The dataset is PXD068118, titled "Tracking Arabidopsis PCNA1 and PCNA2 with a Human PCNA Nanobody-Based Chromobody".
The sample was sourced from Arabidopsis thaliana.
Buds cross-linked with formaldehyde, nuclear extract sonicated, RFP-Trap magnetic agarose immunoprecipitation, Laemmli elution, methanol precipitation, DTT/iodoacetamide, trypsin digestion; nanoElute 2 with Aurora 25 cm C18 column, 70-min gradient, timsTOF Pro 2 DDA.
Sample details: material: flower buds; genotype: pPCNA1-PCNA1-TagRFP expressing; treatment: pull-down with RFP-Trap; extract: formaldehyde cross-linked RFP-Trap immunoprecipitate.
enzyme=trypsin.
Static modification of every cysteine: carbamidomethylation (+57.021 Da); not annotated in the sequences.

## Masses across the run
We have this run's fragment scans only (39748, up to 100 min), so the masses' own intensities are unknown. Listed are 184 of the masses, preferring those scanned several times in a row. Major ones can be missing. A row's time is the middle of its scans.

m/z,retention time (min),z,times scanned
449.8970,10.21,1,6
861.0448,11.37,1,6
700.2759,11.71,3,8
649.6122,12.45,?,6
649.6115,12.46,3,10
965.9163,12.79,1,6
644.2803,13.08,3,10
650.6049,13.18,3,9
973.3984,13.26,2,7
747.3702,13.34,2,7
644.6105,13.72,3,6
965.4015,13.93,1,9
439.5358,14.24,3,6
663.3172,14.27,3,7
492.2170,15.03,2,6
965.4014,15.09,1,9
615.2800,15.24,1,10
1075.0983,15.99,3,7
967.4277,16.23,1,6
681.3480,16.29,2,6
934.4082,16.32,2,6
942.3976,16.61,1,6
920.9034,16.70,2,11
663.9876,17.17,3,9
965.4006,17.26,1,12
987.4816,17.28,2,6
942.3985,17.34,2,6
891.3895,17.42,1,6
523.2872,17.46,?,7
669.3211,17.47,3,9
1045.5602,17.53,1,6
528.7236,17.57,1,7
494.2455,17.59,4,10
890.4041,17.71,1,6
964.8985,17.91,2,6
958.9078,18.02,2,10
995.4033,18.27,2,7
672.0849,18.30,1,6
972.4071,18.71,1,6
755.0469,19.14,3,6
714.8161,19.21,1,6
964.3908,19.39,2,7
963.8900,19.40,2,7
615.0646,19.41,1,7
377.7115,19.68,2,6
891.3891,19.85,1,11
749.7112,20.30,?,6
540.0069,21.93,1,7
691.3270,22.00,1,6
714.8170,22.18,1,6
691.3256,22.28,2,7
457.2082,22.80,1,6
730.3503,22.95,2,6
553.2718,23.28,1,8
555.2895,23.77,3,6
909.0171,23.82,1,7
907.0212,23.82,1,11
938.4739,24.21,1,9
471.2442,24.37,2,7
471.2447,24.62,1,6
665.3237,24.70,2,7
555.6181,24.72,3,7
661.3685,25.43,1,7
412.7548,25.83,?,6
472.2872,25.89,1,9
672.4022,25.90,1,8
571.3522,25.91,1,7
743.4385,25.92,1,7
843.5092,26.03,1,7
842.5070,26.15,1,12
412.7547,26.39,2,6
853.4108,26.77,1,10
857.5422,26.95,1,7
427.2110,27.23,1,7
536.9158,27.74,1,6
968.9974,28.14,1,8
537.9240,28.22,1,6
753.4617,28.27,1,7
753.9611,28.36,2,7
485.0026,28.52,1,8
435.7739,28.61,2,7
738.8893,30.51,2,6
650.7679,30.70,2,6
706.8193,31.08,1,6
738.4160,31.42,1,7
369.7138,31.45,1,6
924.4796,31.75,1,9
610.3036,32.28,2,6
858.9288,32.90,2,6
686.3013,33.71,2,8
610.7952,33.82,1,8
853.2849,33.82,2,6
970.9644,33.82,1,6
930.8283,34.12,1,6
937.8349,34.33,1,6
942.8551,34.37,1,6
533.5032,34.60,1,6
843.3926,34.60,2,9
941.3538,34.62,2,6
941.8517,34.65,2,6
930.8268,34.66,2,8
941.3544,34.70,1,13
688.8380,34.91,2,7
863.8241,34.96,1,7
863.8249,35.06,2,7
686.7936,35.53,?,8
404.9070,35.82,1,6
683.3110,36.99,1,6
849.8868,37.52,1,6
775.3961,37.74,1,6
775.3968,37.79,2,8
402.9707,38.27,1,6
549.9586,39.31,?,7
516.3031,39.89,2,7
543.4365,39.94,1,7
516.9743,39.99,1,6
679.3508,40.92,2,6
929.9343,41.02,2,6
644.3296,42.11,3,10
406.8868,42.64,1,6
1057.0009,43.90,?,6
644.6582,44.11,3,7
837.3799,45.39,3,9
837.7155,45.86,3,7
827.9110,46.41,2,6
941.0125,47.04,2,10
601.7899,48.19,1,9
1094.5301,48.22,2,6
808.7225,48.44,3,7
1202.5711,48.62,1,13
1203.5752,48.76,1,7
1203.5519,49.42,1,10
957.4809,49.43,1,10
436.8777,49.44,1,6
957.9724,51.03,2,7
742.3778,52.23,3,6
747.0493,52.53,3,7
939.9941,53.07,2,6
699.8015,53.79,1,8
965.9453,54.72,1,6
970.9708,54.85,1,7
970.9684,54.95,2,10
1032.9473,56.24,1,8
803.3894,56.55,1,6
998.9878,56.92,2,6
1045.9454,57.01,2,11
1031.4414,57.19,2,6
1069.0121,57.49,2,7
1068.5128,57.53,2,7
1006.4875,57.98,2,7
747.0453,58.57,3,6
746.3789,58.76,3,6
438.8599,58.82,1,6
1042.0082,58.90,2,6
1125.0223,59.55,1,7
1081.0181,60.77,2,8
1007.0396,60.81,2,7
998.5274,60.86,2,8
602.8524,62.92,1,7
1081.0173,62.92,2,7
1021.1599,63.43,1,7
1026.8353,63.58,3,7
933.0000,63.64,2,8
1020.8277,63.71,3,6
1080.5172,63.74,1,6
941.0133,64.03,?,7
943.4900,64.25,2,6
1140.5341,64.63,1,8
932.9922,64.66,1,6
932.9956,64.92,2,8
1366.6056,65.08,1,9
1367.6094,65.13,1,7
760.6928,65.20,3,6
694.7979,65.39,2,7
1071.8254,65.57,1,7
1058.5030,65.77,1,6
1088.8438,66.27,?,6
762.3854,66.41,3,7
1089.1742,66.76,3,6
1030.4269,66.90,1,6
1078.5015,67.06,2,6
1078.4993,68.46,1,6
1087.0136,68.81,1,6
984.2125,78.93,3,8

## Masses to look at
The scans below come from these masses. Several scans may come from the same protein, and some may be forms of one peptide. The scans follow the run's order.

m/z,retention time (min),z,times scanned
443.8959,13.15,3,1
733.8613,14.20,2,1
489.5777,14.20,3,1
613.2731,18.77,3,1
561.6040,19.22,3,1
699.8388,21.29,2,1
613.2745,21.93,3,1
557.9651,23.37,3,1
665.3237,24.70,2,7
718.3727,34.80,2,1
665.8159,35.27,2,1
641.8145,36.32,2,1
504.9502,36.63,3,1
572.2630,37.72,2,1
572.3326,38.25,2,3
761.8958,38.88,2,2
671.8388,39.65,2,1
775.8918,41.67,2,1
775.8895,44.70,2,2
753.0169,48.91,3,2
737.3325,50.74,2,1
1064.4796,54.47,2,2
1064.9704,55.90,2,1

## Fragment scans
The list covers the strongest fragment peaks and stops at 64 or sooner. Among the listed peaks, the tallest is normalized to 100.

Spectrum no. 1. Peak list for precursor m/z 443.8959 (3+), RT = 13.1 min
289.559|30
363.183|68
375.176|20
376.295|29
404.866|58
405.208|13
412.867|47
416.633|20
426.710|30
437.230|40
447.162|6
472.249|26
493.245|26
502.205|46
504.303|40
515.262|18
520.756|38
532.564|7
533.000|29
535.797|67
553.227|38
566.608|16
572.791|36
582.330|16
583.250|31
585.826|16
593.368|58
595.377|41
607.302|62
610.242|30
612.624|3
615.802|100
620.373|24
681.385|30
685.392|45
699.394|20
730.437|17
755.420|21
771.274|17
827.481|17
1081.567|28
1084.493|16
Best match: VCDQPHPLHVK
P(correct): 99%
Interpreted peaks:
289.559|30 (?)
363.183|68 (?)
375.176|20 (?)
376.295|29 (?)
404.866|58 (?)
405.208|13 (?)
412.867|47 (?)
416.633|20 (?)
426.710|30 (?)
437.230|40 (?)
447.162|6 (?)
472.249|26 (?)
493.245|26 (?)
502.205|46 (?)
504.303|40 (?)
515.262|18 (?)
520.756|38 (?)
532.564|7 (?)
533.000|29 (?)
535.797|67 (y9++)
553.227|38 (?)
566.608|16 (?)
572.791|36 (?)
582.330|16 (?)
583.250|31 (?)
585.826|16 (?)
593.368|58 (y5)
595.377|41 (?)
607.302|62 (y10-NH3++)
610.242|30 (?)
612.624|3 (?)
615.802|100 (y10++)
620.373|24 (?)
681.385|30 (?)
685.392|45 (?)
699.394|20 (?)
730.437|17 (y6)
755.420|21 (?)
771.274|17 (?)
827.481|17 (y7)
1081.567|28 (?)
1084.493|16 (b9)

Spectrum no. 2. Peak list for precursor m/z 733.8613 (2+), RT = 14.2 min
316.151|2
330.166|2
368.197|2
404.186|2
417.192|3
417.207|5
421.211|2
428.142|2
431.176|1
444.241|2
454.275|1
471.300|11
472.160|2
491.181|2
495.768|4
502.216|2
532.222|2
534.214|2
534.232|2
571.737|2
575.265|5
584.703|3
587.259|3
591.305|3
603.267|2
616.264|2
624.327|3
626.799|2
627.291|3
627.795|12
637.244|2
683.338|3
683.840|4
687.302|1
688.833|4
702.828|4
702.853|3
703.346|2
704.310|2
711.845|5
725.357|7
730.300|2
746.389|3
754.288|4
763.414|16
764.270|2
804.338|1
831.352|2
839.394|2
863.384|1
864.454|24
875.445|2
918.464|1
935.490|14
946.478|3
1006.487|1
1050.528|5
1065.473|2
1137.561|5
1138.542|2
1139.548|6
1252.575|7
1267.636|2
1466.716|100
Best match: TLDSDATYEPAKR
P(correct): 99%
Interpreted peaks:
316.151|2 (int(LDS))
330.166|2 (b3)
368.197|2 (?)
404.186|2 (?)
417.192|3 (b4)
417.207|5 (?)
421.211|2 (?)
428.142|2 (?)
431.176|1 (int(LDSD))
444.241|2 (?)
454.275|1 (y4-NH3)
471.300|11 (y4)
472.160|2 (?)
491.181|2 (?)
495.768|4 (?)
502.216|2 (?)
532.222|2 (b5)
534.214|2 (?)
534.232|2 (?)
571.737|2 (?)
575.265|5 (a6)
584.703|3 (?)
587.259|3 (?)
591.305|3 (?)
603.267|2 (b6)
616.264|2 (?)
624.327|3 (?)
626.799|2 (y11++)
627.291|3 (?)
627.795|12 (?)
637.244|2 (?)
683.338|3 (y12++)
683.840|4 (y12++ iso1)
687.302|1 (?)
688.833|4 (?)
702.828|4 (?)
702.853|3 (?)
703.346|2 (?)
704.310|2 (b7)
711.845|5 (?)
725.357|7 (p-NH3++)
730.300|2 (?)
746.389|3 (y6-NH3)
754.288|4 (?)
763.414|16 (y6)
764.270|2 (?)
804.338|1 (?)
831.352|2 (?)
839.394|2 (?)
863.384|1 (?)
864.454|24 (y7)
875.445|2 (?)
918.464|1 (y8-NH3)
935.490|14 (y8)
946.478|3 (?)
1006.487|1 (?)
1050.528|5 (y9)
1065.473|2 (?)
1137.561|5 (y10)
1138.542|2 (?)
1139.548|6 (?)
1252.575|7 (y11)
1267.636|2 (?)
1466.716|100 (p)

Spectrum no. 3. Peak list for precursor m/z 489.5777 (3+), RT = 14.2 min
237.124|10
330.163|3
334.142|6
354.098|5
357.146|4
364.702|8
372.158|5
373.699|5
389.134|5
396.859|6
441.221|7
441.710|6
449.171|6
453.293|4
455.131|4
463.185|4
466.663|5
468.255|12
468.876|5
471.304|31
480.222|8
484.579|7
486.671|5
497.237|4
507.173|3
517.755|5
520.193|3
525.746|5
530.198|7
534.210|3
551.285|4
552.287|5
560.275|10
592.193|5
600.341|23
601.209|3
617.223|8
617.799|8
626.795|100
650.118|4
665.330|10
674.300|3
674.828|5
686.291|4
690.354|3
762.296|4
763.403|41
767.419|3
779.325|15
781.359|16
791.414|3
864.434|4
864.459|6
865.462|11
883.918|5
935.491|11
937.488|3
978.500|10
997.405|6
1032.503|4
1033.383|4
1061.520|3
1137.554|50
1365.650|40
Same neutral mass as scan 2, in a different charge state and at about the same time. Recurring here: that scan's b3, y4, y6, y7, y8, y10 and y11++.
Best match: TLDSDATYEPAKR
P(correct): 99%
Interpreted peaks:
237.124|10 (?)
330.163|3 (b3)
334.142|6 (?)
354.098|5 (?)
357.146|4 (?)
364.702|8 (?)
372.158|5 (?)
373.699|5 (y6-NH3++)
389.134|5 (?)
396.859|6 (?)
441.221|7 (?)
441.710|6 (?)
449.171|6 (?)
453.293|4 (y4-H2O)
455.131|4 (?)
463.185|4 (?)
466.663|5 (?)
468.255|12 (y8++)
468.876|5 (?)
471.304|31 (y4)
480.222|8 (?)
484.579|7 (?)
486.671|5 (?)
497.237|4 (?)
507.173|3 (?)
517.755|5 (?)
520.193|3 (?)
525.746|5 (?)
530.198|7 (?)
534.210|3 (?)
551.285|4 (?)
552.287|5 (?)
560.275|10 (y10-H2O++)
592.193|5 (?)
600.341|23 (y5)
601.209|3 (?)
617.223|8 (?)
617.799|8 (y11-H2O++)
626.795|100 (y11++)
650.118|4 (?)
665.330|10 (?)
674.300|3 (?)
674.828|5 (y12-NH3++)
686.291|4 (b7-H2O)
690.354|3 (?)
762.296|4 (?)
763.403|41 (y6)
767.419|3 (?)
779.325|15 (?)
781.359|16 (?)
791.414|3 (?)
864.434|4 (?)
864.459|6 (y7)
865.462|11 (?)
883.918|5 (?)
935.491|11 (y8)
937.488|3 (?)
978.500|10 (?)
997.405|6 (?)
1032.503|4 (y9-H2O)
1033.383|4 (?)
1061.520|3 (?)
1137.554|50 (y10)
1365.650|40 (y12)

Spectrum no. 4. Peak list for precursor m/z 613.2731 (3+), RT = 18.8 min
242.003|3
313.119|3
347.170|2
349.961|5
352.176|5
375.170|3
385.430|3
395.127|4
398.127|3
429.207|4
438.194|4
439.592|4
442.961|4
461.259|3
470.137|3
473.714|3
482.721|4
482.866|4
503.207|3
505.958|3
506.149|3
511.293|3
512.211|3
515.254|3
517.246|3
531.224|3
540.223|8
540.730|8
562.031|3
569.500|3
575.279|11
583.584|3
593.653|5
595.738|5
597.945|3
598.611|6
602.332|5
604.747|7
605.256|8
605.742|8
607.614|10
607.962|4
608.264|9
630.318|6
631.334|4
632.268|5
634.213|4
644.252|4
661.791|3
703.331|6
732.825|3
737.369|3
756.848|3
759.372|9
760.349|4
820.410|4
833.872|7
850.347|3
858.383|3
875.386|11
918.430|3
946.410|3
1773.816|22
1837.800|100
Best match: AMKDAIEGM[Oxidation]N[Deamidated]GQDLDGR
P(correct): 99%
Interpreted peaks:
242.003|3 (?)
313.119|3 (?)
347.170|2 (y3)
349.961|5 (?)
352.176|5 (y6++)
375.170|3 (int(MKD))
385.430|3 (?)
395.127|4 (?)
398.127|3 (?)
429.207|4 (?)
438.194|4 (y8++)
439.592|4 (?)
442.961|4 (?)
461.259|3 (?)
470.137|3 (?)
473.714|3 (?)
482.721|4 (?)
482.866|4 (?)
503.207|3 (y9-NH3++)
505.958|3 (?)
506.149|3 (?)
511.293|3 (?)
512.211|3 (?)
515.254|3 (?)
517.246|3 (b5)
531.224|3 (b10-NH3++)
540.223|8 (y10++)
540.730|8 (y10++ iso1)
562.031|3 (?)
569.500|3 (?)
575.279|11 (y5)
583.584|3 (?)
593.653|5 (?)
595.738|5 (y11-H2O++)
597.945|3 (?)
598.611|6 (?)
602.332|5 (a6)
604.747|7 (y11++)
605.256|8 (?)
605.742|8 (?)
607.614|10 (?)
607.962|4 (?)
608.264|9 (?)
630.318|6 (b6)
631.334|4 (?)
632.268|5 (b12++)
634.213|4 (?)
644.252|4 (?)
661.791|3 (?)
703.331|6 (y6)
732.825|3 (?)
737.369|3 (?)
756.848|3 (?)
759.372|9 (b7)
760.349|4 (y7)
820.410|4 (?)
833.872|7 (?)
850.347|3 (?)
858.383|3 (?)
875.386|11 (y8)
918.430|3 (?)
946.410|3 (b9-NH3)
1773.816|22 (?)
1837.800|100 (p)

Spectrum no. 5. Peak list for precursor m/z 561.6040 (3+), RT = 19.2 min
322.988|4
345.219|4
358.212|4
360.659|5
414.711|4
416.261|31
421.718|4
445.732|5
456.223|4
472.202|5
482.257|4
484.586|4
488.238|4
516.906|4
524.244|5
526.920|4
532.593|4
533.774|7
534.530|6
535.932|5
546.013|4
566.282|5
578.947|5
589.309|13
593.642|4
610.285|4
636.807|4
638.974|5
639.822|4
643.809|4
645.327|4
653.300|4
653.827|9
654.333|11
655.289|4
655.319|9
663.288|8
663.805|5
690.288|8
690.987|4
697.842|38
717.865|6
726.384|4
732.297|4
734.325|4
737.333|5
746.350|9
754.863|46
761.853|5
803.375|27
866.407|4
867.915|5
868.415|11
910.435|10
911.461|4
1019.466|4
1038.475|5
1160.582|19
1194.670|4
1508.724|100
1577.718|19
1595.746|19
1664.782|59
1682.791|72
Best match: not identified

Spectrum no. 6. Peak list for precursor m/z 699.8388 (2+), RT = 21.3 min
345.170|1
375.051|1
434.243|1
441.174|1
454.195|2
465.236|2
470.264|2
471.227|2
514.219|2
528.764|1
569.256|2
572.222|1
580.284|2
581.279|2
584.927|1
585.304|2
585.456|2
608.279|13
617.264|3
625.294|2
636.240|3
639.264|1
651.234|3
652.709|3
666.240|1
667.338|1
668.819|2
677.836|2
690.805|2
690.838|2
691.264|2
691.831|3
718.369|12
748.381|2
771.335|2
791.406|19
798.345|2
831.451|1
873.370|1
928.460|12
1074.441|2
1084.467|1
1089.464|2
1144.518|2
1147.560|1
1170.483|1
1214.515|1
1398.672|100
Best match: NN[Deamidated]LQHPNEYIR
P(correct): 45%
Other candidates: N[Deamidated]NLQHPNEYIR 15%; anything else 40%
Interpreted peaks (top candidate):
345.170|1 (?)
375.051|1 (?)
434.243|1 (y3-NH3)
441.174|1 (?)
454.195|2 (b4-NH3)
465.236|2 (?)
470.264|2 (?)
471.227|2 (b4)
514.219|2 (?)
528.764|1 (y8++)
569.256|2 (?)
572.222|1 (?)
580.284|2 (a5)
581.279|2 (?)
584.927|1 (?)
585.304|2 (y9++)
585.456|2 (?)
608.279|13 (b5)
617.264|3 (?)
625.294|2 (?)
636.240|3 (?)
639.264|1 (?)
651.234|3 (?)
652.709|3 (?)
666.240|1 (?)
667.338|1 (?)
668.819|2 (?)
677.836|2 (?)
690.805|2 (?)
690.838|2 (p-H2O++)
691.264|2 (?)
691.831|3 (?)
718.369|12 (?)
748.381|2 (?)
771.335|2 (?)
791.406|19 (y6)
798.345|2 (?)
831.451|1 (?)
873.370|1 (?)
928.460|12 (y7)
1074.441|2 (?)
1084.467|1 (?)
1089.464|2 (?)
1144.518|2 (?)
1147.560|1 (?)
1170.483|1 (?)
1214.515|1 (?)
1398.672|100 (p)

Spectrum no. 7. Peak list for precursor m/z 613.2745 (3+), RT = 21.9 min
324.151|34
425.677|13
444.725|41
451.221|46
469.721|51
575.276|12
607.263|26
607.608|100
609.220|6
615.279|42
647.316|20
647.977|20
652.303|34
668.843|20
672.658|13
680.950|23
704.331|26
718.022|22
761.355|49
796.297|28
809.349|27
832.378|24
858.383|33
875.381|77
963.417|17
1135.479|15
Best match: AM[Oxidation]KDAIEGMN[Deamidated]GQDLDGR
P(correct): 65%
Other candidates: AM[Oxidation]KDAIEGMNGQ[Deamidated]DLDGR 5%; anything else 30%
Interpreted peaks (top candidate):
324.151|34 (?)
425.677|13 (?)
444.725|41 (?)
451.221|46 (?)
469.721|51 (?)
575.276|12 (y5)
607.263|26 (p-H2O+++)
607.608|100 (p-NH3+++)
609.220|6 (?)
615.279|42 (?)
647.316|20 (?)
647.977|20 (?)
652.303|34 (?)
668.843|20 (?)
672.658|13 (?)
680.950|23 (?)
704.331|26 (?)
718.022|22 (?)
761.355|49 (?)
796.297|28 (?)
809.349|27 (?)
832.378|24 (b8)
858.383|33 (?)
875.381|77 (y8)
963.417|17 (b9)
1135.479|15 (b11)

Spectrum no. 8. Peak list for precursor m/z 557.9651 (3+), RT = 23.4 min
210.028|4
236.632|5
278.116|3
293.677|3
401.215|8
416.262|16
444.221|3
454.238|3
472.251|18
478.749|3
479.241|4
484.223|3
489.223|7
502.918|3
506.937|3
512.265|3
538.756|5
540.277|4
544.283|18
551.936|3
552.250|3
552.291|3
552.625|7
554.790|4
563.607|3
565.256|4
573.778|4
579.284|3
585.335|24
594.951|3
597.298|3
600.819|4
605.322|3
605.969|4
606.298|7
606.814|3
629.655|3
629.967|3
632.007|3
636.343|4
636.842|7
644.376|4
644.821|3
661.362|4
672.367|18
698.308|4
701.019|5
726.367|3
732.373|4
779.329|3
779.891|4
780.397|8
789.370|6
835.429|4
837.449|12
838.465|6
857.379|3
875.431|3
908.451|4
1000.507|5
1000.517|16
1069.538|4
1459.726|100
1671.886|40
Best match: LVERPQNYSLAPER
P(correct): 99%
Interpreted peaks:
210.028|4 (?)
236.632|5 (y4++)
278.116|3 (?)
293.677|3 (?)
401.215|8 (y3)
416.262|16 (?)
444.221|3 (?)
454.238|3 (y4-H2O)
472.251|18 (y4)
478.749|3 (?)
479.241|4 (?)
484.223|3 (?)
489.223|7 (?)
502.918|3 (?)
506.937|3 (?)
512.265|3 (?)
538.756|5 (?)
540.277|4 (?)
544.283|18 (b9++)
551.936|3 (?)
552.250|3 (?)
552.291|3 (p-NH3+++)
552.625|7 (?)
554.790|4 (?)
563.607|3 (?)
565.256|4 (?)
573.778|4 (?)
579.284|3 (y10-NH3++)
585.335|24 (y5)
594.951|3 (?)
597.298|3 (?)
600.819|4 (b10++)
605.322|3 (?)
605.969|4 (?)
606.298|7 (?)
606.814|3 (?)
629.655|3 (?)
629.967|3 (?)
632.007|3 (?)
636.343|4 (b11++)
636.842|7 (?)
644.376|4 (?)
644.821|3 (?)
661.362|4 (?)
672.367|18 (y6)
698.308|4 (?)
701.019|5 (?)
726.367|3 (?)
732.373|4 (?)
779.329|3 (?)
779.891|4 (y13++)
780.397|8 (?)
789.370|6 (?)
835.429|4 (y7)
837.449|12 (b7)
838.465|6 (?)
857.379|3 (?)
875.431|3 (?)
908.451|4 (?)
1000.507|5 (?)
1000.517|16 (b8)
1069.538|4 (b9-H2O)
1459.726|100 (y12)
1671.886|40 (p)

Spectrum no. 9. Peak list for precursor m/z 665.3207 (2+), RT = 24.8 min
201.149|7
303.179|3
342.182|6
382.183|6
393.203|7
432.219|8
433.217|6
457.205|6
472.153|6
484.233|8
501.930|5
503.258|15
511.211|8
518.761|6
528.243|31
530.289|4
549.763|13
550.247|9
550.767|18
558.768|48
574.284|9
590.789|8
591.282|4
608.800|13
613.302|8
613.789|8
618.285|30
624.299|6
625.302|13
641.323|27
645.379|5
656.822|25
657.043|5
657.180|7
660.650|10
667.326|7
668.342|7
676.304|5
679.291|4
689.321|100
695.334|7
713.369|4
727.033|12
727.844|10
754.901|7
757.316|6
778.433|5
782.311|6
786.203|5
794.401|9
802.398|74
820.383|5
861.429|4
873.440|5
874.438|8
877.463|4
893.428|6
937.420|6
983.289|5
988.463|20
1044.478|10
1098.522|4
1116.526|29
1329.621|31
Best match: NVQDAIADAEQR
P(correct): 99%
Interpreted peaks:
201.149|7 (?)
303.179|3 (y2)
342.182|6 (b3)
382.183|6 (?)
393.203|7 (?)
432.219|8 (y3)
433.217|6 (?)
457.205|6 (b4)
472.153|6 (?)
484.233|8 (?)
501.930|5 (?)
503.258|15 (y4)
511.211|8 (b5-NH3)
518.761|6 (?)
528.243|31 (b5)
530.289|4 (?)
549.763|13 (y10-H2O++)
550.247|9 (y10-NH3++)
550.767|18 (?)
558.768|48 (y10++)
574.284|9 (?)
590.789|8 (?)
591.282|4 (?)
608.800|13 (?)
613.302|8 (?)
613.789|8 (?)
618.285|30 (y5)
624.299|6 (b6-NH3)
625.302|13 (?)
641.323|27 (b6)
645.379|5 (?)
656.822|25 (p-NH3++)
657.043|5 (?)
657.180|7 (?)
660.650|10 (?)
667.326|7 (?)
668.342|7 (?)
676.304|5 (?)
679.291|4 (?)
689.321|100 (y6)
695.334|7 (b7-NH3)
713.369|4 (?)
727.033|12 (?)
727.844|10 (?)
754.901|7 (?)
757.316|6 (?)
778.433|5 (?)
782.311|6 (?)
786.203|5 (?)
794.401|9 (?)
802.398|74 (y7)
820.383|5 (?)
861.429|4 (?)
873.440|5 (y8)
874.438|8 (?)
877.463|4 (?)
893.428|6 (?)
937.420|6 (?)
983.289|5 (?)
988.463|20 (y9)
1044.478|10 (?)
1098.522|4 (y10-H2O)
1116.526|29 (y10)
1329.621|31 (?)

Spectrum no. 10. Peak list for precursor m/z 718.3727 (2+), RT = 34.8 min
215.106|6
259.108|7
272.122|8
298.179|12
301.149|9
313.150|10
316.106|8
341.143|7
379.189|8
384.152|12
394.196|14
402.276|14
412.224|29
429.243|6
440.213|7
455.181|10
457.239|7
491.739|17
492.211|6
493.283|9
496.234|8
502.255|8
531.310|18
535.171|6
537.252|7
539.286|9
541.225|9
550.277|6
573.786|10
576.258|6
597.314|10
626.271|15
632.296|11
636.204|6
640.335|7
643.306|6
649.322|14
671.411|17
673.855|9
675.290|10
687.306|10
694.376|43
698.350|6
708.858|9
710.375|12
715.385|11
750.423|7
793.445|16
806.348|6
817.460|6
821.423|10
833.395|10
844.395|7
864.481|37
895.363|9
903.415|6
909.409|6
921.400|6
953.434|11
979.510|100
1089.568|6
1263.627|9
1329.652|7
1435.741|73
Best match: VGSNVDAVYEVGVK
P(correct): 99%
Interpreted peaks:
215.106|6 (?)
259.108|7 (?)
272.122|8 (?)
298.179|12 (?)
301.149|9 (int(SNV))
313.150|10 (?)
316.106|8 (?)
341.143|7 (b4-NH3)
379.189|8 (?)
384.152|12 (?)
394.196|14 (?)
402.276|14 (y4)
412.224|29 (?)
429.243|6 (a5)
440.213|7 (b5-NH3)
455.181|10 (?)
457.239|7 (b5)
491.739|17 (?)
492.211|6 (?)
493.283|9 (?)
496.234|8 (?)
502.255|8 (?)
531.310|18 (y5)
535.171|6 (?)
537.252|7 (?)
539.286|9 (?)
541.225|9 (?)
550.277|6 (?)
573.786|10 (?)
576.258|6 (?)
597.314|10 (?)
626.271|15 (b7-NH3)
632.296|11 (?)
636.204|6 (?)
640.335|7 (y12++)
643.306|6 (b7)
649.322|14 (?)
671.411|17 (?)
673.855|9 (?)
675.290|10 (?)
687.306|10 (?)
694.376|43 (y6)
698.350|6 (?)
708.858|9 (?)
710.375|12 (?)
715.385|11 (?)
750.423|7 (?)
793.445|16 (y7)
806.348|6 (?)
817.460|6 (?)
821.423|10 (?)
833.395|10 (?)
844.395|7 (?)
864.481|37 (y8)
895.363|9 (?)
903.415|6 (?)
909.409|6 (?)
921.400|6 (?)
953.434|11 (?)
979.510|100 (y9)
1089.568|6 (?)
1263.627|9 (?)
1329.652|7 (?)
1435.741|73 (p)

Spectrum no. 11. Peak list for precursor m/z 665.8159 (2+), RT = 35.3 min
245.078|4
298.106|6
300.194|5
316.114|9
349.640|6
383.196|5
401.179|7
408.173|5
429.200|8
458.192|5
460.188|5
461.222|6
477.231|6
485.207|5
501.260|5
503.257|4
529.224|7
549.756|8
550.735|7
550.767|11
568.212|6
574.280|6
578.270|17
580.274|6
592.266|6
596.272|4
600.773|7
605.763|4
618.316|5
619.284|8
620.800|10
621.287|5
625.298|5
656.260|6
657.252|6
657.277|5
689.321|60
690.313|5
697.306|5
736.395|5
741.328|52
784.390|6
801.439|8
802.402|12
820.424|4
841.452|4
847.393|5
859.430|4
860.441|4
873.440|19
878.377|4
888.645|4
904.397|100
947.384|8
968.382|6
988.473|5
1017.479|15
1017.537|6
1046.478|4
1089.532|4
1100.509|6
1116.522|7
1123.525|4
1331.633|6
Compared with scan 9, this peptide measures about 0.99 Da heavier. Recurring here: scan 9's y4, y6, y7, y8, y9 and y10. Moved by the same mass: scan 9's b4 to 458.192, b5 to 529.224.
Best match: N[Deamidated]VQDAIADAEQR
P(correct): 95%
Interpreted peaks:
245.078|4 (?)
298.106|6 (?)
300.194|5 (?)
316.114|9 (int(DAE))
349.640|6 (?)
383.196|5 (?)
401.179|7 (?)
408.173|5 (?)
429.200|8 (?)
458.192|5 (b4)
460.188|5 (?)
461.222|6 (?)
477.231|6 (?)
485.207|5 (?)
501.260|5 (?)
503.257|4 (y4)
529.224|7 (b5)
549.756|8 (y10-H2O++)
550.735|7 (?)
550.767|11 (?)
568.212|6 (?)
574.280|6 (?)
578.270|17 (?)
580.274|6 (?)
592.266|6 (?)
596.272|4 (?)
600.773|7 (?)
605.763|4 (?)
618.316|5 (?)
619.284|8 (?)
620.800|10 (?)
621.287|5 (?)
625.298|5 (?)
656.260|6 (?)
657.252|6 (?)
657.277|5 (?)
689.321|60 (y6)
690.313|5 (?)
697.306|5 (?)
736.395|5 (?)
741.328|52 (?)
784.390|6 (y7-H2O)
801.439|8 (?)
802.402|12 (y7)
820.424|4 (?)
841.452|4 (?)
847.393|5 (?)
859.430|4 (?)
860.441|4 (?)
873.440|19 (y8)
878.377|4 (?)
888.645|4 (?)
904.397|100 (?)
947.384|8 (?)
968.382|6 (?)
988.473|5 (y9)
1017.479|15 (?)
1017.537|6 (?)
1046.478|4 (?)
1089.532|4 (?)
1100.509|6 (?)
1116.522|7 (y10)
1123.525|4 (?)
1331.633|6 (?)

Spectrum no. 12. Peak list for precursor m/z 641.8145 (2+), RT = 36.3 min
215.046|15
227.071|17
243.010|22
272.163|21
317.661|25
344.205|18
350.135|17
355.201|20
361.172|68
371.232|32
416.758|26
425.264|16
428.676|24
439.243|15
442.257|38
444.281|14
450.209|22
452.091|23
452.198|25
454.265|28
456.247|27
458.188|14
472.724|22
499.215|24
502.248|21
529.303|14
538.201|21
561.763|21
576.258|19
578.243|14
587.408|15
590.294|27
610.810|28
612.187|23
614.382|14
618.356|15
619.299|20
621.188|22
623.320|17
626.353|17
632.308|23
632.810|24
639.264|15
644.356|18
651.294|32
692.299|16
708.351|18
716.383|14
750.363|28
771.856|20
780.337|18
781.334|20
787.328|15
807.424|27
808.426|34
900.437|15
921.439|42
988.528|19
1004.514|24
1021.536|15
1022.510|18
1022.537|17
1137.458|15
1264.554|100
Best match: SALVTTAYDVEN
P(correct): 99%
Interpreted peaks:
215.046|15 (?)
227.071|17 (?)
243.010|22 (?)
272.163|21 (b3)
317.661|25 (?)
344.205|18 (?)
350.135|17 (int(AYD))
355.201|20 (?)
361.172|68 (y3)
371.232|32 (b4)
416.758|26 (?)
425.264|16 (?)
428.676|24 (?)
439.243|15 (?)
442.257|38 (?)
444.281|14 (?)
450.209|22 (?)
452.091|23 (?)
452.198|25 (?)
454.265|28 (b5-H2O)
456.247|27 (?)
458.188|14 (y4-H2O)
472.724|22 (?)
499.215|24 (?)
502.248|21 (?)
529.303|14 (?)
538.201|21 (?)
561.763|21 (?)
576.258|19 (?)
578.243|14 (?)
587.408|15 (?)
590.294|27 (?)
610.810|28 (?)
612.187|23 (?)
614.382|14 (?)
618.356|15 (?)
619.299|20 (?)
621.188|22 (?)
623.320|17 (?)
626.353|17 (b7-H2O)
632.308|23 (?)
632.810|24 (p-H2O++)
639.264|15 (y5)
644.356|18 (b7)
651.294|32 (?)
692.299|16 (y6-H2O)
708.351|18 (?)
716.383|14 (?)
750.363|28 (?)
771.856|20 (?)
780.337|18 (?)
781.334|20 (?)
787.328|15 (?)
807.424|27 (b8)
808.426|34 (?)
900.437|15 (?)
921.439|42 (?)
988.528|19 (?)
1004.514|24 (?)
1021.536|15 (b10)
1022.510|18 (?)
1022.537|17 (b10 iso1)
1137.458|15 (?)
1264.554|100 (?)

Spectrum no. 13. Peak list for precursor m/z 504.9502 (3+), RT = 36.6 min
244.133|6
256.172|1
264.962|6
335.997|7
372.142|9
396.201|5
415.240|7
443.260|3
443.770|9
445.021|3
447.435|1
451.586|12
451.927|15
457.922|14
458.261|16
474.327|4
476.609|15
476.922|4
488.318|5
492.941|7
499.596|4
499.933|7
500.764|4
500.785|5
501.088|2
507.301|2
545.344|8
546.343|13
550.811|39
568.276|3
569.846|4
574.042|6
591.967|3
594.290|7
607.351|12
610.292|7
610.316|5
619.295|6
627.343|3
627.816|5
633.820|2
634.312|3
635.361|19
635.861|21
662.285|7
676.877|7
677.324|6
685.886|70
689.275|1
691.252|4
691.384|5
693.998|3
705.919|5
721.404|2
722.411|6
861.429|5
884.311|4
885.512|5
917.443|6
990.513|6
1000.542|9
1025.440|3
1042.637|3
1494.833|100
Best match: AATGIVDPDKGISLR
P(correct): 99%
Interpreted peaks:
244.133|6 (b3)
256.172|1 (?)
264.962|6 (?)
335.997|7 (?)
372.142|9 (?)
396.201|5 (?)
415.240|7 (?)
443.260|3 (y8++)
443.770|9 (?)
445.021|3 (?)
447.435|1 (?)
451.586|12 (?)
451.927|15 (?)
457.922|14 (?)
458.261|16 (?)
474.327|4 (?)
476.609|15 (?)
476.922|4 (?)
488.318|5 (y4)
492.941|7 (?)
499.596|4 (?)
499.933|7 (?)
500.764|4 (?)
500.785|5 (?)
501.088|2 (?)
507.301|2 (?)
545.344|8 (y5)
546.343|13 (?)
550.811|39 (?)
568.276|3 (?)
569.846|4 (?)
574.042|6 (?)
591.967|3 (?)
594.290|7 (?)
607.351|12 (?)
610.292|7 (?)
610.316|5 (b7-H2O)
619.295|6 (?)
627.343|3 (?)
627.816|5 (?)
633.820|2 (?)
634.312|3 (?)
635.361|19 (y12++)
635.861|21 (y12++ iso1)
662.285|7 (?)
676.877|7 (y13-H2O++)
677.324|6 (?)
685.886|70 (y13++)
689.275|1 (?)
691.252|4 (?)
691.384|5 (?)
693.998|3 (?)
705.919|5 (?)
721.404|2 (y14++)
722.411|6 (?)
861.429|5 (?)
884.311|4 (?)
885.512|5 (y8)
917.443|6 (?)
990.513|6 (?)
1000.542|9 (y9)
1025.440|3 (?)
1042.637|3 (?)
1494.833|100 (?)

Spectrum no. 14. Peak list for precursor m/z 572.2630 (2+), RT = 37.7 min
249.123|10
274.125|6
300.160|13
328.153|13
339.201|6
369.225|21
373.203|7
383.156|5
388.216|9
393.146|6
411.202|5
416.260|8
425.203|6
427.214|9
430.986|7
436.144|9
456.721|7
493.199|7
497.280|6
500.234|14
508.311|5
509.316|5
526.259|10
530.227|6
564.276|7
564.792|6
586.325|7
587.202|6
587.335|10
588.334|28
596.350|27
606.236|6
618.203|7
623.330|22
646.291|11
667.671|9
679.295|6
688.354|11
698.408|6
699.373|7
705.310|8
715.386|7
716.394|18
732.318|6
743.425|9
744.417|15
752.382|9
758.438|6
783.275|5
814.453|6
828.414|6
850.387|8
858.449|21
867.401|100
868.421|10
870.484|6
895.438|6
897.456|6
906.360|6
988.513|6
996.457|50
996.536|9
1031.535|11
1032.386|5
Best match: FEDEN[Deamidated]FTLK
P(correct): 98%
Interpreted peaks:
249.123|10 (a2)
274.125|6 (?)
300.160|13 (?)
328.153|13 (?)
339.201|6 (?)
369.225|21 (?)
373.203|7 (?)
383.156|5 (?)
388.216|9 (?)
393.146|6 (?)
411.202|5 (?)
416.260|8 (?)
425.203|6 (y7-H2O++)
427.214|9 (?)
430.986|7 (?)
436.144|9 (?)
456.721|7 (?)
493.199|7 (?)
497.280|6 (?)
500.234|14 (?)
508.311|5 (y4)
509.316|5 (?)
526.259|10 (?)
530.227|6 (?)
564.276|7 (?)
564.792|6 (?)
586.325|7 (?)
587.202|6 (?)
587.335|10 (?)
588.334|28 (?)
596.350|27 (?)
606.236|6 (?)
618.203|7 (b5-H2O)
623.330|22 (y5)
646.291|11 (?)
667.671|9 (?)
679.295|6 (?)
688.354|11 (?)
698.408|6 (?)
699.373|7 (?)
705.310|8 (?)
715.386|7 (?)
716.394|18 (?)
732.318|6 (?)
743.425|9 (?)
744.417|15 (?)
752.382|9 (y6)
758.438|6 (?)
783.275|5 (b6)
814.453|6 (?)
828.414|6 (?)
850.387|8 (y7-NH3)
858.449|21 (?)
867.401|100 (y7)
868.421|10 (?)
870.484|6 (?)
895.438|6 (?)
897.456|6 (?)
906.360|6 (?)
988.513|6 (?)
996.457|50 (y8)
996.536|9 (?)
1031.535|11 (?)
1032.386|5 (?)

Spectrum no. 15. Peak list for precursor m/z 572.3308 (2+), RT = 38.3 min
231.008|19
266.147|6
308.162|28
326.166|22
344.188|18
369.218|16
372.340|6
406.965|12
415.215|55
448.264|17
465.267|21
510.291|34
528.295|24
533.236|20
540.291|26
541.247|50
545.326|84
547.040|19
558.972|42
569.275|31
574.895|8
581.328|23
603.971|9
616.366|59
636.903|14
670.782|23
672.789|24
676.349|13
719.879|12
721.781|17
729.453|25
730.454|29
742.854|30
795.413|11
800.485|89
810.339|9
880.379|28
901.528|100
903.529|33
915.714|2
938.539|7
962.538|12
Best match: TLQ[Deamidated]ALGVLEAK
P(correct): 40%
Other candidates: anything else 60%
Interpreted peaks:
231.008|19 (?)
266.147|6 (?)
308.162|28 (?)
326.166|22 (b3-H2O)
344.188|18 (b3)
369.218|16 (?)
372.340|6 (?)
406.965|12 (?)
415.215|55 (b4)
448.264|17 (?)
465.267|21 (y9++)
510.291|34 (b5-H2O)
528.295|24 (b5)
533.236|20 (?)
540.291|26 (?)
541.247|50 (?)
545.326|84 (?)
547.040|19 (?)
558.972|42 (?)
569.275|31 (?)
574.895|8 (?)
581.328|23 (?)
603.971|9 (?)
616.366|59 (y6)
636.903|14 (?)
670.782|23 (?)
672.789|24 (?)
676.349|13 (?)
719.879|12 (?)
721.781|17 (?)
729.453|25 (y7)
730.454|29 (?)
742.854|30 (?)
795.413|11 (?)
800.485|89 (y8)
810.339|9 (?)
880.379|28 (?)
901.528|100 (?)
903.529|33 (?)
915.714|2 (?)
938.539|7 (?)
962.538|12 (?)

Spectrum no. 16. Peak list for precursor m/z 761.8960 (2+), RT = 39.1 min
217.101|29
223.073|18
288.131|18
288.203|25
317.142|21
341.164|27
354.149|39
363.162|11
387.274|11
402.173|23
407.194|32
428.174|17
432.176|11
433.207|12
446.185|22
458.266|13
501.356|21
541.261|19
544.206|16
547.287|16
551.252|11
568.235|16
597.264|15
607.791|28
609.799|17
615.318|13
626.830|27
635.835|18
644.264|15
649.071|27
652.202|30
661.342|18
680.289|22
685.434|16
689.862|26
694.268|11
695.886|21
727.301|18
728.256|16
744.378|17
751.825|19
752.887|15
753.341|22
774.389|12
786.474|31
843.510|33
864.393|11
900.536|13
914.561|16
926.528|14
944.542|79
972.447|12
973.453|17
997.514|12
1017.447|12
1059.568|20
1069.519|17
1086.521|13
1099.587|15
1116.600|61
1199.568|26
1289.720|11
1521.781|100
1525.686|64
Best match: FSTAGDTGTANIVLR
P(correct): 75%
Other candidates: anything else 25%
Interpreted peaks:
217.101|29 (b2-H2O)
223.073|18 (?)
288.131|18 (?)
288.203|25 (y2)
317.142|21 (?)
341.164|27 (?)
354.149|39 (?)
363.162|11 (?)
387.274|11 (y3)
402.173|23 (?)
407.194|32 (b4)
428.174|17 (?)
432.176|11 (?)
433.207|12 (?)
446.185|22 (?)
458.266|13 (?)
501.356|21 (?)
541.261|19 (?)
544.206|16 (?)
547.287|16 (?)
551.252|11 (?)
568.235|16 (?)
597.264|15 (?)
607.791|28 (?)
609.799|17 (?)
615.318|13 (?)
626.830|27 (?)
635.835|18 (y13-H2O++)
644.264|15 (?)
649.071|27 (?)
652.202|30 (?)
661.342|18 (?)
680.289|22 (b7)
685.434|16 (y6)
689.862|26 (?)
694.268|11 (?)
695.886|21 (?)
727.301|18 (?)
728.256|16 (?)
744.378|17 (?)
751.825|19 (?)
752.887|15 (p-H2O++)
753.341|22 (?)
774.389|12 (?)
786.474|31 (y7)
843.510|33 (y8)
864.393|11 (?)
900.536|13 (?)
914.561|16 (?)
926.528|14 (y9-H2O)
944.542|79 (y9)
972.447|12 (?)
973.453|17 (?)
997.514|12 (?)
1017.447|12 (?)
1059.568|20 (y10)
1069.519|17 (?)
1086.521|13 (?)
1099.587|15 (y11-NH3)
1116.600|61 (y11)
1199.568|26 (?)
1289.720|11 (?)
1521.781|100 (?)
1525.686|64 (?)

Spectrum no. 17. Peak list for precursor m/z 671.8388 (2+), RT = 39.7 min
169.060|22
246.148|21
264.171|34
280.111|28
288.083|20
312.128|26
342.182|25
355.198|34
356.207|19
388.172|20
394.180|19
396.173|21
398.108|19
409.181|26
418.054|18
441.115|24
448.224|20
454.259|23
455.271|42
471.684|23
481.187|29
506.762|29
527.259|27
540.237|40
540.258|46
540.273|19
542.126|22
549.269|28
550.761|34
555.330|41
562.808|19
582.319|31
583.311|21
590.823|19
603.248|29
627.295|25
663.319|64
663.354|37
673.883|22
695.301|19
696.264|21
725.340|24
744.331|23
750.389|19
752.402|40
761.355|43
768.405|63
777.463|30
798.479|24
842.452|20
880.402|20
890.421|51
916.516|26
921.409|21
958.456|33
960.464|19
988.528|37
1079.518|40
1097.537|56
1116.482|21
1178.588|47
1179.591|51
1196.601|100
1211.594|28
Best match: SPVAVQWGQGSVQ
P(correct): 99%
Interpreted peaks:
169.060|22 (?)
246.148|21 (y2)
264.171|34 (?)
280.111|28 (?)
288.083|20 (?)
312.128|26 (?)
342.182|25 (?)
355.198|34 (b4)
356.207|19 (?)
388.172|20 (?)
394.180|19 (?)
396.173|21 (?)
398.108|19 (?)
409.181|26 (?)
418.054|18 (?)
441.115|24 (?)
448.224|20 (?)
454.259|23 (b5)
455.271|42 (?)
471.684|23 (?)
481.187|29 (?)
506.762|29 (?)
527.259|27 (?)
540.237|40 (?)
540.258|46 (?)
540.273|19 (?)
542.126|22 (?)
549.269|28 (?)
550.761|34 (?)
555.330|41 (?)
562.808|19 (?)
582.319|31 (b6)
583.311|21 (?)
590.823|19 (?)
603.248|29 (?)
627.295|25 (?)
663.319|64 (p-NH3++)
663.354|37 (?)
673.883|22 (?)
695.301|19 (?)
696.264|21 (?)
725.340|24 (?)
744.331|23 (y7-NH3)
750.389|19 (b7-H2O)
752.402|40 (?)
761.355|43 (y7)
768.405|63 (b7)
777.463|30 (?)
798.479|24 (?)
842.452|20 (?)
880.402|20 (?)
890.421|51 (?)
916.516|26 (?)
921.409|21 (?)
958.456|33 (?)
960.464|19 (?)
988.528|37 (?)
1079.518|40 (b11-H2O)
1097.537|56 (b11)
1116.482|21 (?)
1178.588|47 (b12-H2O)
1179.591|51 (b12-NH3)
1196.601|100 (b12)
1211.594|28 (?)

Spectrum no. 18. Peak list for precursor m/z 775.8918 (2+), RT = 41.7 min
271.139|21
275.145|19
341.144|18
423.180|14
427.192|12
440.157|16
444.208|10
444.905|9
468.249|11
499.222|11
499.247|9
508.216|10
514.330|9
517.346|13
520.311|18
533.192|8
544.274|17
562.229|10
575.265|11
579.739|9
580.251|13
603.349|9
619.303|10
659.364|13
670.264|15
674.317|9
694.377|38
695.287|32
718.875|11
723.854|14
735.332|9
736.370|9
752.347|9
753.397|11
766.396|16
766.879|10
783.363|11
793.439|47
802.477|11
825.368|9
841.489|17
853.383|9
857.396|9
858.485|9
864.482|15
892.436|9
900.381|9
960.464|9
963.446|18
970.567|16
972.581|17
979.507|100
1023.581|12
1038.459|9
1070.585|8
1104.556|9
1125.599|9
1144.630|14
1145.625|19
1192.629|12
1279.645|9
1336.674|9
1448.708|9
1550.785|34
Compared with scan 10, the neutral mass is about 115.04 Da heavier. Recurring here: scan 10's y6, y7, y8 and y9.
Best match: N[Deamidated]VGSNVDAVYEVGVK
P(correct): 80%
Other candidates: NVGSNVDAVYEVGVK selected as M+1 10%
Interpreted peaks (top candidate):
271.139|21 (?)
275.145|19 (?)
341.144|18 (b4-H2O)
423.180|14 (?)
427.192|12 (?)
440.157|16 (?)
444.208|10 (?)
444.905|9 (?)
468.249|11 (?)
499.222|11 (?)
499.247|9 (?)
508.216|10 (?)
514.330|9 (?)
517.346|13 (?)
520.311|18 (?)
533.192|8 (?)
544.274|17 (?)
562.229|10 (?)
575.265|11 (?)
579.739|9 (?)
580.251|13 (?)
603.349|9 (?)
619.303|10 (?)
659.364|13 (?)
670.264|15 (b7-NH3)
674.317|9 (?)
694.377|38 (y6)
695.287|32 (?)
718.875|11 (?)
723.854|14 (?)
735.332|9 (?)
736.370|9 (?)
752.347|9 (?)
753.397|11 (?)
766.396|16 (?)
766.879|10 (p-H2O++)
783.363|11 (?)
793.439|47 (y7)
802.477|11 (?)
825.368|9 (?)
841.489|17 (?)
853.383|9 (?)
857.396|9 (b9)
858.485|9 (?)
864.482|15 (y8)
892.436|9 (?)
900.381|9 (?)
960.464|9 (?)
963.446|18 (?)
970.567|16 (?)
972.581|17 (?)
979.507|100 (y9)
1023.581|12 (?)
1038.459|9 (?)
1070.585|8 (?)
1104.556|9 (?)
1125.599|9 (?)
1144.630|14 (?)
1145.625|19 (?)
1192.629|12 (y11)
1279.645|9 (y12)
1336.674|9 (y13)
1448.708|9 (?)
1550.785|34 (?)

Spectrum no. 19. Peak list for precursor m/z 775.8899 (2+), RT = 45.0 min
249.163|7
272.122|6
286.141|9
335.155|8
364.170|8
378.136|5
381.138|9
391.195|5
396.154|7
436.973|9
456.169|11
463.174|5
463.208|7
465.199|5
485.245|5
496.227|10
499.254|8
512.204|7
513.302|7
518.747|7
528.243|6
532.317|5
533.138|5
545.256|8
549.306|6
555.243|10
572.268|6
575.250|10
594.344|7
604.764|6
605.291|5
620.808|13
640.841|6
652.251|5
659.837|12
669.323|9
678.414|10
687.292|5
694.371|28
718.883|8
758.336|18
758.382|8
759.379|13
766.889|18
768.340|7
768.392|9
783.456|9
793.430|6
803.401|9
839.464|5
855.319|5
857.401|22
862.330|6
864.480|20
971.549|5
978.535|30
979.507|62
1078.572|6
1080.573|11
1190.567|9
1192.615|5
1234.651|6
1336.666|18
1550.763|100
Relative to scan 10, this peptide measures about 115.03 Da heavier. Shared peaks include that scan's y6, y7, y8 and y9. Moved by the same mass: that scan's b5 to 572.268 (b6 here), b7 to 758.336 (b8 here).
Best match: N[Deamidated]VGSNVDAVYEVGVK
P(correct): 95%
Interpreted peaks:
249.163|7 (?)
272.122|6 (b3)
286.141|9 (int(VDA))
335.155|8 (?)
364.170|8 (?)
378.136|5 (?)
381.138|9 (?)
391.195|5 (?)
396.154|7 (?)
436.973|9 (?)
456.169|11 (b5-NH3)
463.174|5 (?)
463.208|7 (?)
465.199|5 (?)
485.245|5 (?)
496.227|10 (?)
499.254|8 (?)
512.204|7 (?)
513.302|7 (y5-H2O)
518.747|7 (?)
528.243|6 (?)
532.317|5 (?)
533.138|5 (?)
545.256|8 (?)
549.306|6 (?)
555.243|10 (b6-NH3)
572.268|6 (b6)
575.250|10 (?)
594.344|7 (?)
604.764|6 (?)
605.291|5 (?)
620.808|13 (?)
640.841|6 (?)
652.251|5 (?)
659.837|12 (y13-H2O++)
669.323|9 (?)
678.414|10 (?)
687.292|5 (b7)
694.371|28 (y6)
718.883|8 (?)
758.336|18 (b8)
758.382|8 (?)
759.379|13 (?)
766.889|18 (p-H2O++)
768.340|7 (?)
768.392|9 (?)
783.456|9 (?)
793.430|6 (y7)
803.401|9 (?)
839.464|5 (?)
855.319|5 (?)
857.401|22 (b9)
862.330|6 (?)
864.480|20 (y8)
971.549|5 (?)
978.535|30 (?)
979.507|62 (y9)
1078.572|6 (y10)
1080.573|11 (?)
1190.567|9 (?)
1192.615|5 (y11)
1234.651|6 (?)
1336.666|18 (y13)
1550.763|100 (p)

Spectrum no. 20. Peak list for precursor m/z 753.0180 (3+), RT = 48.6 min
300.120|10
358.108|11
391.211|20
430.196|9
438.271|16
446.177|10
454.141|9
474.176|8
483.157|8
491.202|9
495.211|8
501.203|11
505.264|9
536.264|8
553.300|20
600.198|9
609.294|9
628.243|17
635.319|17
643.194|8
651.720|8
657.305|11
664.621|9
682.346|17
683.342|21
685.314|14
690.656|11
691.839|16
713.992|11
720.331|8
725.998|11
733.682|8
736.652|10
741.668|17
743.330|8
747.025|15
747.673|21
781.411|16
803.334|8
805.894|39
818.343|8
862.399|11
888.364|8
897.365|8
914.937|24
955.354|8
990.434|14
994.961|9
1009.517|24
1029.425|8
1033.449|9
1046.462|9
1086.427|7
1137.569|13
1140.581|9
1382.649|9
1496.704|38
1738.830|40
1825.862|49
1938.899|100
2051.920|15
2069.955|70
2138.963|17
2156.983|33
Best match: TSQ[Deamidated]NSELNNMQDLVEDYKK
P(correct): 40%
Other candidates: TSQN[Deamidated]SELNNMQDLVEDYKK 35%; TSQNSELNNMQDLVEDYKK selected as M+1 10%; TSQNSELN[Deamidated]NMQDLVEDYKK 5%
Interpreted peaks (top candidate):
300.120|10 (b3-H2O)
358.108|11 (?)
391.211|20 (y6++)
430.196|9 (?)
438.271|16 (y3)
446.177|10 (?)
454.141|9 (?)
474.176|8 (?)
483.157|8 (?)
491.202|9 (?)
495.211|8 (?)
501.203|11 (b5-H2O)
505.264|9 (y8++)
536.264|8 (y4-NH3)
553.300|20 (y4)
600.198|9 (?)
609.294|9 (?)
628.243|17 (?)
635.319|17 (?)
643.194|8 (?)
651.720|8 (?)
657.305|11 (?)
664.621|9 (?)
682.346|17 (y5)
683.342|21 (?)
685.314|14 (?)
690.656|11 (?)
691.839|16 (y11++)
713.992|11 (?)
720.331|8 (?)
725.998|11 (?)
733.682|8 (?)
736.652|10 (?)
741.668|17 (?)
743.330|8 (b7-H2O)
747.025|15 (?)
747.673|21 (?)
781.411|16 (y6)
803.334|8 (?)
805.894|39 (?)
818.343|8 (?)
862.399|11 (?)
888.364|8 (?)
897.365|8 (?)
914.937|24 (?)
955.354|8 (?)
990.434|14 (?)
994.961|9 (?)
1009.517|24 (y8)
1029.425|8 (?)
1033.449|9 (?)
1046.462|9 (?)
1086.427|7 (?)
1137.569|13 (y9)
1140.581|9 (?)
1382.649|9 (y11)
1496.704|38 (y12)
1738.830|40 (y14)
1825.862|49 (y15)
1938.899|100 (?)
2051.920|15 (y17-NH3)
2069.955|70 (?)
2138.963|17 (y18-NH3)
2156.983|33 (?)

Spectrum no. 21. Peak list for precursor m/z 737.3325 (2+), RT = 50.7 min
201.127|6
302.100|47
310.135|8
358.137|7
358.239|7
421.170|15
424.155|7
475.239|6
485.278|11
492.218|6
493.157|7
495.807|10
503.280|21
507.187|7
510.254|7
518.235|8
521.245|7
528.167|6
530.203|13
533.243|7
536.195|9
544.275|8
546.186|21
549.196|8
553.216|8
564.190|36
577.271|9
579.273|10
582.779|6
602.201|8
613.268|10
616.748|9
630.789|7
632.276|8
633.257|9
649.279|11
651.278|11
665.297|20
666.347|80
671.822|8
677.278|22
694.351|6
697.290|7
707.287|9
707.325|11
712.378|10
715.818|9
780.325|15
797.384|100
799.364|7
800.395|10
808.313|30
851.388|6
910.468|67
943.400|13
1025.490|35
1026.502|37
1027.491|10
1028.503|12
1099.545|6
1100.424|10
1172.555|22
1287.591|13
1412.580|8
Best match: AN[Deamidated]DFDLMYEQVK
P(correct): 95%
Interpreted peaks:
201.127|6 (?)
302.100|47 (b3)
310.135|8 (?)
358.137|7 (?)
358.239|7 (?)
421.170|15 (int(YEQ))
424.155|7 (int(MYE))
475.239|6 (?)
485.278|11 (y4-H2O)
492.218|6 (?)
493.157|7 (int(N[Deamidated]DFD))
495.807|10 (?)
503.280|21 (y4)
507.187|7 (?)
510.254|7 (?)
518.235|8 (?)
521.245|7 (?)
528.167|6 (?)
530.203|13 (?)
533.243|7 (?)
536.195|9 (a5)
544.275|8 (?)
546.186|21 (b5-H2O)
549.196|8 (?)
553.216|8 (?)
564.190|36 (b5)
577.271|9 (?)
579.273|10 (?)
582.779|6 (?)
602.201|8 (?)
613.268|10 (?)
616.748|9 (?)
630.789|7 (?)
632.276|8 (?)
633.257|9 (?)
649.279|11 (a6)
651.278|11 (?)
665.297|20 (?)
666.347|80 (y5)
671.822|8 (?)
677.278|22 (b6)
694.351|6 (?)
697.290|7 (?)
707.287|9 (?)
707.325|11 (?)
712.378|10 (?)
715.818|9 (?)
780.325|15 (a7)
797.384|100 (y6)
799.364|7 (?)
800.395|10 (?)
808.313|30 (b7)
851.388|6 (?)
910.468|67 (y7)
943.400|13 (?)
1025.490|35 (y8)
1026.502|37 (y8 iso1)
1027.491|10 (?)
1028.503|12 (?)
1099.545|6 (?)
1100.424|10 (b9)
1172.555|22 (y9)
1287.591|13 (y10)
1412.580|8 (?)

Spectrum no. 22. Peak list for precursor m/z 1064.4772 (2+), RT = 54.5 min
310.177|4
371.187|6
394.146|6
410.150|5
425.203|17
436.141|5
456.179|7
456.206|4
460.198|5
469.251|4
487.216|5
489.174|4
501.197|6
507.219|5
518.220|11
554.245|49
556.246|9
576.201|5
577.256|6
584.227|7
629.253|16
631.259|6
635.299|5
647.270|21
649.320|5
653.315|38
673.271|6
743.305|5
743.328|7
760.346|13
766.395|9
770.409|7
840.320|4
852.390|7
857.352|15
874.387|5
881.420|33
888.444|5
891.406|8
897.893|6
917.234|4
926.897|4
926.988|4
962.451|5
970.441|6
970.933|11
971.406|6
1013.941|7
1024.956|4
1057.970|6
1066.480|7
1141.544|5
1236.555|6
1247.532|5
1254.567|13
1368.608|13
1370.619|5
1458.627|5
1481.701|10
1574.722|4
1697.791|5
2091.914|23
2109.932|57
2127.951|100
Best match: TSQNSELNNMQDLVEDYK
P(correct): 99%
Interpreted peaks:
310.177|4 (y2)
371.187|6 (?)
394.146|6 (?)
410.150|5 (?)
425.203|17 (y3)
436.141|5 (?)
456.179|7 (?)
456.206|4 (?)
460.198|5 (?)
469.251|4 (?)
487.216|5 (?)
489.174|4 (int(NMQD))
501.197|6 (b5-NH3)
507.219|5 (?)
518.220|11 (b5)
554.245|49 (y4)
556.246|9 (?)
576.201|5 (?)
577.256|6 (?)
584.227|7 (?)
629.253|16 (b6-H2O)
631.259|6 (?)
635.299|5 (y5-H2O)
647.270|21 (b6)
649.320|5 (?)
653.315|38 (y5)
673.271|6 (?)
743.305|5 (?)
743.328|7 (b7-NH3)
760.346|13 (b7)
766.395|9 (y6)
770.409|7 (?)
840.320|4 (?)
852.390|7 (?)
857.352|15 (b8-NH3)
874.387|5 (b8)
881.420|33 (y7)
888.444|5 (?)
891.406|8 (?)
897.893|6 (y15-NH3++)
917.234|4 (?)
926.897|4 (?)
926.988|4 (?)
962.451|5 (?)
970.441|6 (y16++)
970.933|11 (?)
971.406|6 (b9-NH3)
1013.941|7 (y17++)
1024.956|4 (?)
1057.970|6 (?)
1066.480|7 (?)
1141.544|5 (?)
1236.555|6 (y10-H2O)
1247.532|5 (b11)
1254.567|13 (y10)
1368.608|13 (y11)
1370.619|5 (?)
1458.627|5 (b13-NH3)
1481.701|10 (y12)
1574.722|4 (b14)
1697.791|5 (y14)
2091.914|23 (?)
2109.932|57 (?)
2127.951|100 (p)

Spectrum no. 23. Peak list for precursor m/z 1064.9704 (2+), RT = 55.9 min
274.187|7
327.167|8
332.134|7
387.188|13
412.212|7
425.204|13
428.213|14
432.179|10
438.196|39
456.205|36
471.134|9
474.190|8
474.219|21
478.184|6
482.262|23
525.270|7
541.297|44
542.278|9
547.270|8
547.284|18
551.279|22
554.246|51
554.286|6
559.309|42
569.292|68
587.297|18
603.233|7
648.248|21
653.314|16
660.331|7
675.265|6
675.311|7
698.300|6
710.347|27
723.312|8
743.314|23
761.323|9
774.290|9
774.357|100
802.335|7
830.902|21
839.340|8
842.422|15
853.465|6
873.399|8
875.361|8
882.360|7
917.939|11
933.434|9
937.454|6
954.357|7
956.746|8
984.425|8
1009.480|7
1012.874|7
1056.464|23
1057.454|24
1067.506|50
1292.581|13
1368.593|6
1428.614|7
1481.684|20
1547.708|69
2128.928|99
Compared with scan 22, this peptide measures about 0.99 Da heavier. Shared peaks include scan 22's y3, y4, y5, y11 and y12. Moved by the same mass: scan 22's b6 to 648.248, b7 to 761.323, b8 to 875.361.
Best match: TSQN[Deamidated]SELNNMQDLVEDYK
P(correct): 70%
Other candidates: TSQ[Deamidated]NSELNNMQDLVEDYK 15%
Interpreted peaks (top candidate):
274.187|7 (?)
327.167|8 (?)
332.134|7 (?)
387.188|13 (?)
412.212|7 (?)
425.204|13 (y3)
428.213|14 (?)
432.179|10 (b4)
438.196|39 (?)
456.205|36 (?)
471.134|9 (?)
474.190|8 (?)
474.219|21 (?)
478.184|6 (?)
482.262|23 (?)
525.270|7 (?)
541.297|44 (?)
542.278|9 (?)
547.270|8 (?)
547.284|18 (?)
551.279|22 (?)
554.246|51 (y4)
554.286|6 (?)
559.309|42 (?)
569.292|68 (?)
587.297|18 (?)
603.233|7 (?)
648.248|21 (b6)
653.314|16 (y5)
660.331|7 (?)
675.265|6 (?)
675.311|7 (?)
698.300|6 (?)
710.347|27 (?)
723.312|8 (?)
743.314|23 (b7-H2O)
761.323|9 (b7)
774.290|9 (?)
774.357|100 (?)
802.335|7 (?)
830.902|21 (?)
839.340|8 (?)
842.422|15 (?)
853.465|6 (?)
873.399|8 (?)
875.361|8 (b8)
882.360|7 (?)
917.939|11 (?)
933.434|9 (?)
937.454|6 (?)
954.357|7 (?)
956.746|8 (?)
984.425|8 (?)
1009.480|7 (y8)
1012.874|7 (?)
1056.464|23 (p-NH3++)
1057.454|24 (?)
1067.506|50 (?)
1292.581|13 (?)
1368.593|6 (y11)
1428.614|7 (?)
1481.684|20 (y12)
1547.708|69 (?)
2128.928|99 (p)

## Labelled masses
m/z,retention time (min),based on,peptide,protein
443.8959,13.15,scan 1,VCDQPHPLHVK,RFC2
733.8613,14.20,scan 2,TLDSDATYEPAKR,LIG1
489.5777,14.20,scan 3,TLDSDATYEPAKR,LIG1
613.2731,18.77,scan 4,AMKDAIEGM[Oxidation]N[Deamidated]GQDLDGR,RBG7
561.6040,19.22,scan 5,unassigned,-
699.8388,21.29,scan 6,NN[Deamidated]LQHPNEYIR (only a guess),"At4g31480 (or a close relative), if the peptide is right"
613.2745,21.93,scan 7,AM[Oxidation]KDAIEGMN[Deamidated]GQDLDGR (uncertain),"RBG7, if the peptide is right"
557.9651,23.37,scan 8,LVERPQNYSLAPER,At4g31480 (or a close relative)
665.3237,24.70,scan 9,NVQDAIADAEQR,"KRT2 of Homo sapiens (or a close relative), a contaminant"
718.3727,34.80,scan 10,VGSNVDAVYEVGVK,SBT1.4
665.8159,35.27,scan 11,N[Deamidated]VQDAIADAEQR,"KRT2 of Homo sapiens (or a close relative), a contaminant"
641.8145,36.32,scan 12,SALVTTAYDVEN,SBT1.4
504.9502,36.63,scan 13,AATGIVDPDKGISLR,LIG1
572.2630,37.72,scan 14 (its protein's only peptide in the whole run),FEDEN[Deamidated]FTLK,CYP20-3 (rests on one peptide)
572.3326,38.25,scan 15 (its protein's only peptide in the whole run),TLQ[Deamidated]ALGVLEAK (only a guess),"At1g19525, if the peptide is right (rests on one peptide)"
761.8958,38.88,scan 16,FSTAGDTGTANIVLR (uncertain),-
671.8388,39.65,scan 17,SPVAVQWGQGSVQ,SBT1.4
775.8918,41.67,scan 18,N[Deamidated]VGSNVDAVYEVGVK (uncertain),SBT1.4
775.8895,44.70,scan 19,N[Deamidated]VGSNVDAVYEVGVK,SBT1.4
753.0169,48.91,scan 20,TSQ[Deamidated]NSELNNMQDLVEDYKK (modification uncertain),"KRT2 of Homo sapiens (or a close relative), a contaminant"
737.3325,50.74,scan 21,AN[Deamidated]DFDLMYEQVK,At1g32060
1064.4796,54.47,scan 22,TSQNSELNNMQDLVEDYK,"KRT2 of Homo sapiens (or a close relative), a contaminant"
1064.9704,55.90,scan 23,TSQN[Deamidated]SELNNMQDLVEDYK (site uncertain),"KRT2 of Homo sapiens (or a close relative), a contaminant"

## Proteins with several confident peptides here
- Scans 2, 3 and 13: 2 peptides of DNA ligase 1 (LIG1, Q42572). These scans cover residues 602-614 and 733-747 of its 790 residues.
- Scans 9, 11, 20, 22 and 23: 3 peptides of Keratin, type II cytoskeletal 2 epidermal (KRT2, P35908, Homo sapiens), a common contaminant. These scans cover residues 248-266 and 419-430 of its 639 residues.
- Scans 10, 12, 17, 18 and 19: 4 peptides of Subtilisin-like protease SBT1.4 (SBT1.4, Q9LVJ1). These scans cover residues 573-584, 689-703 and 763-775 of its 777 residues.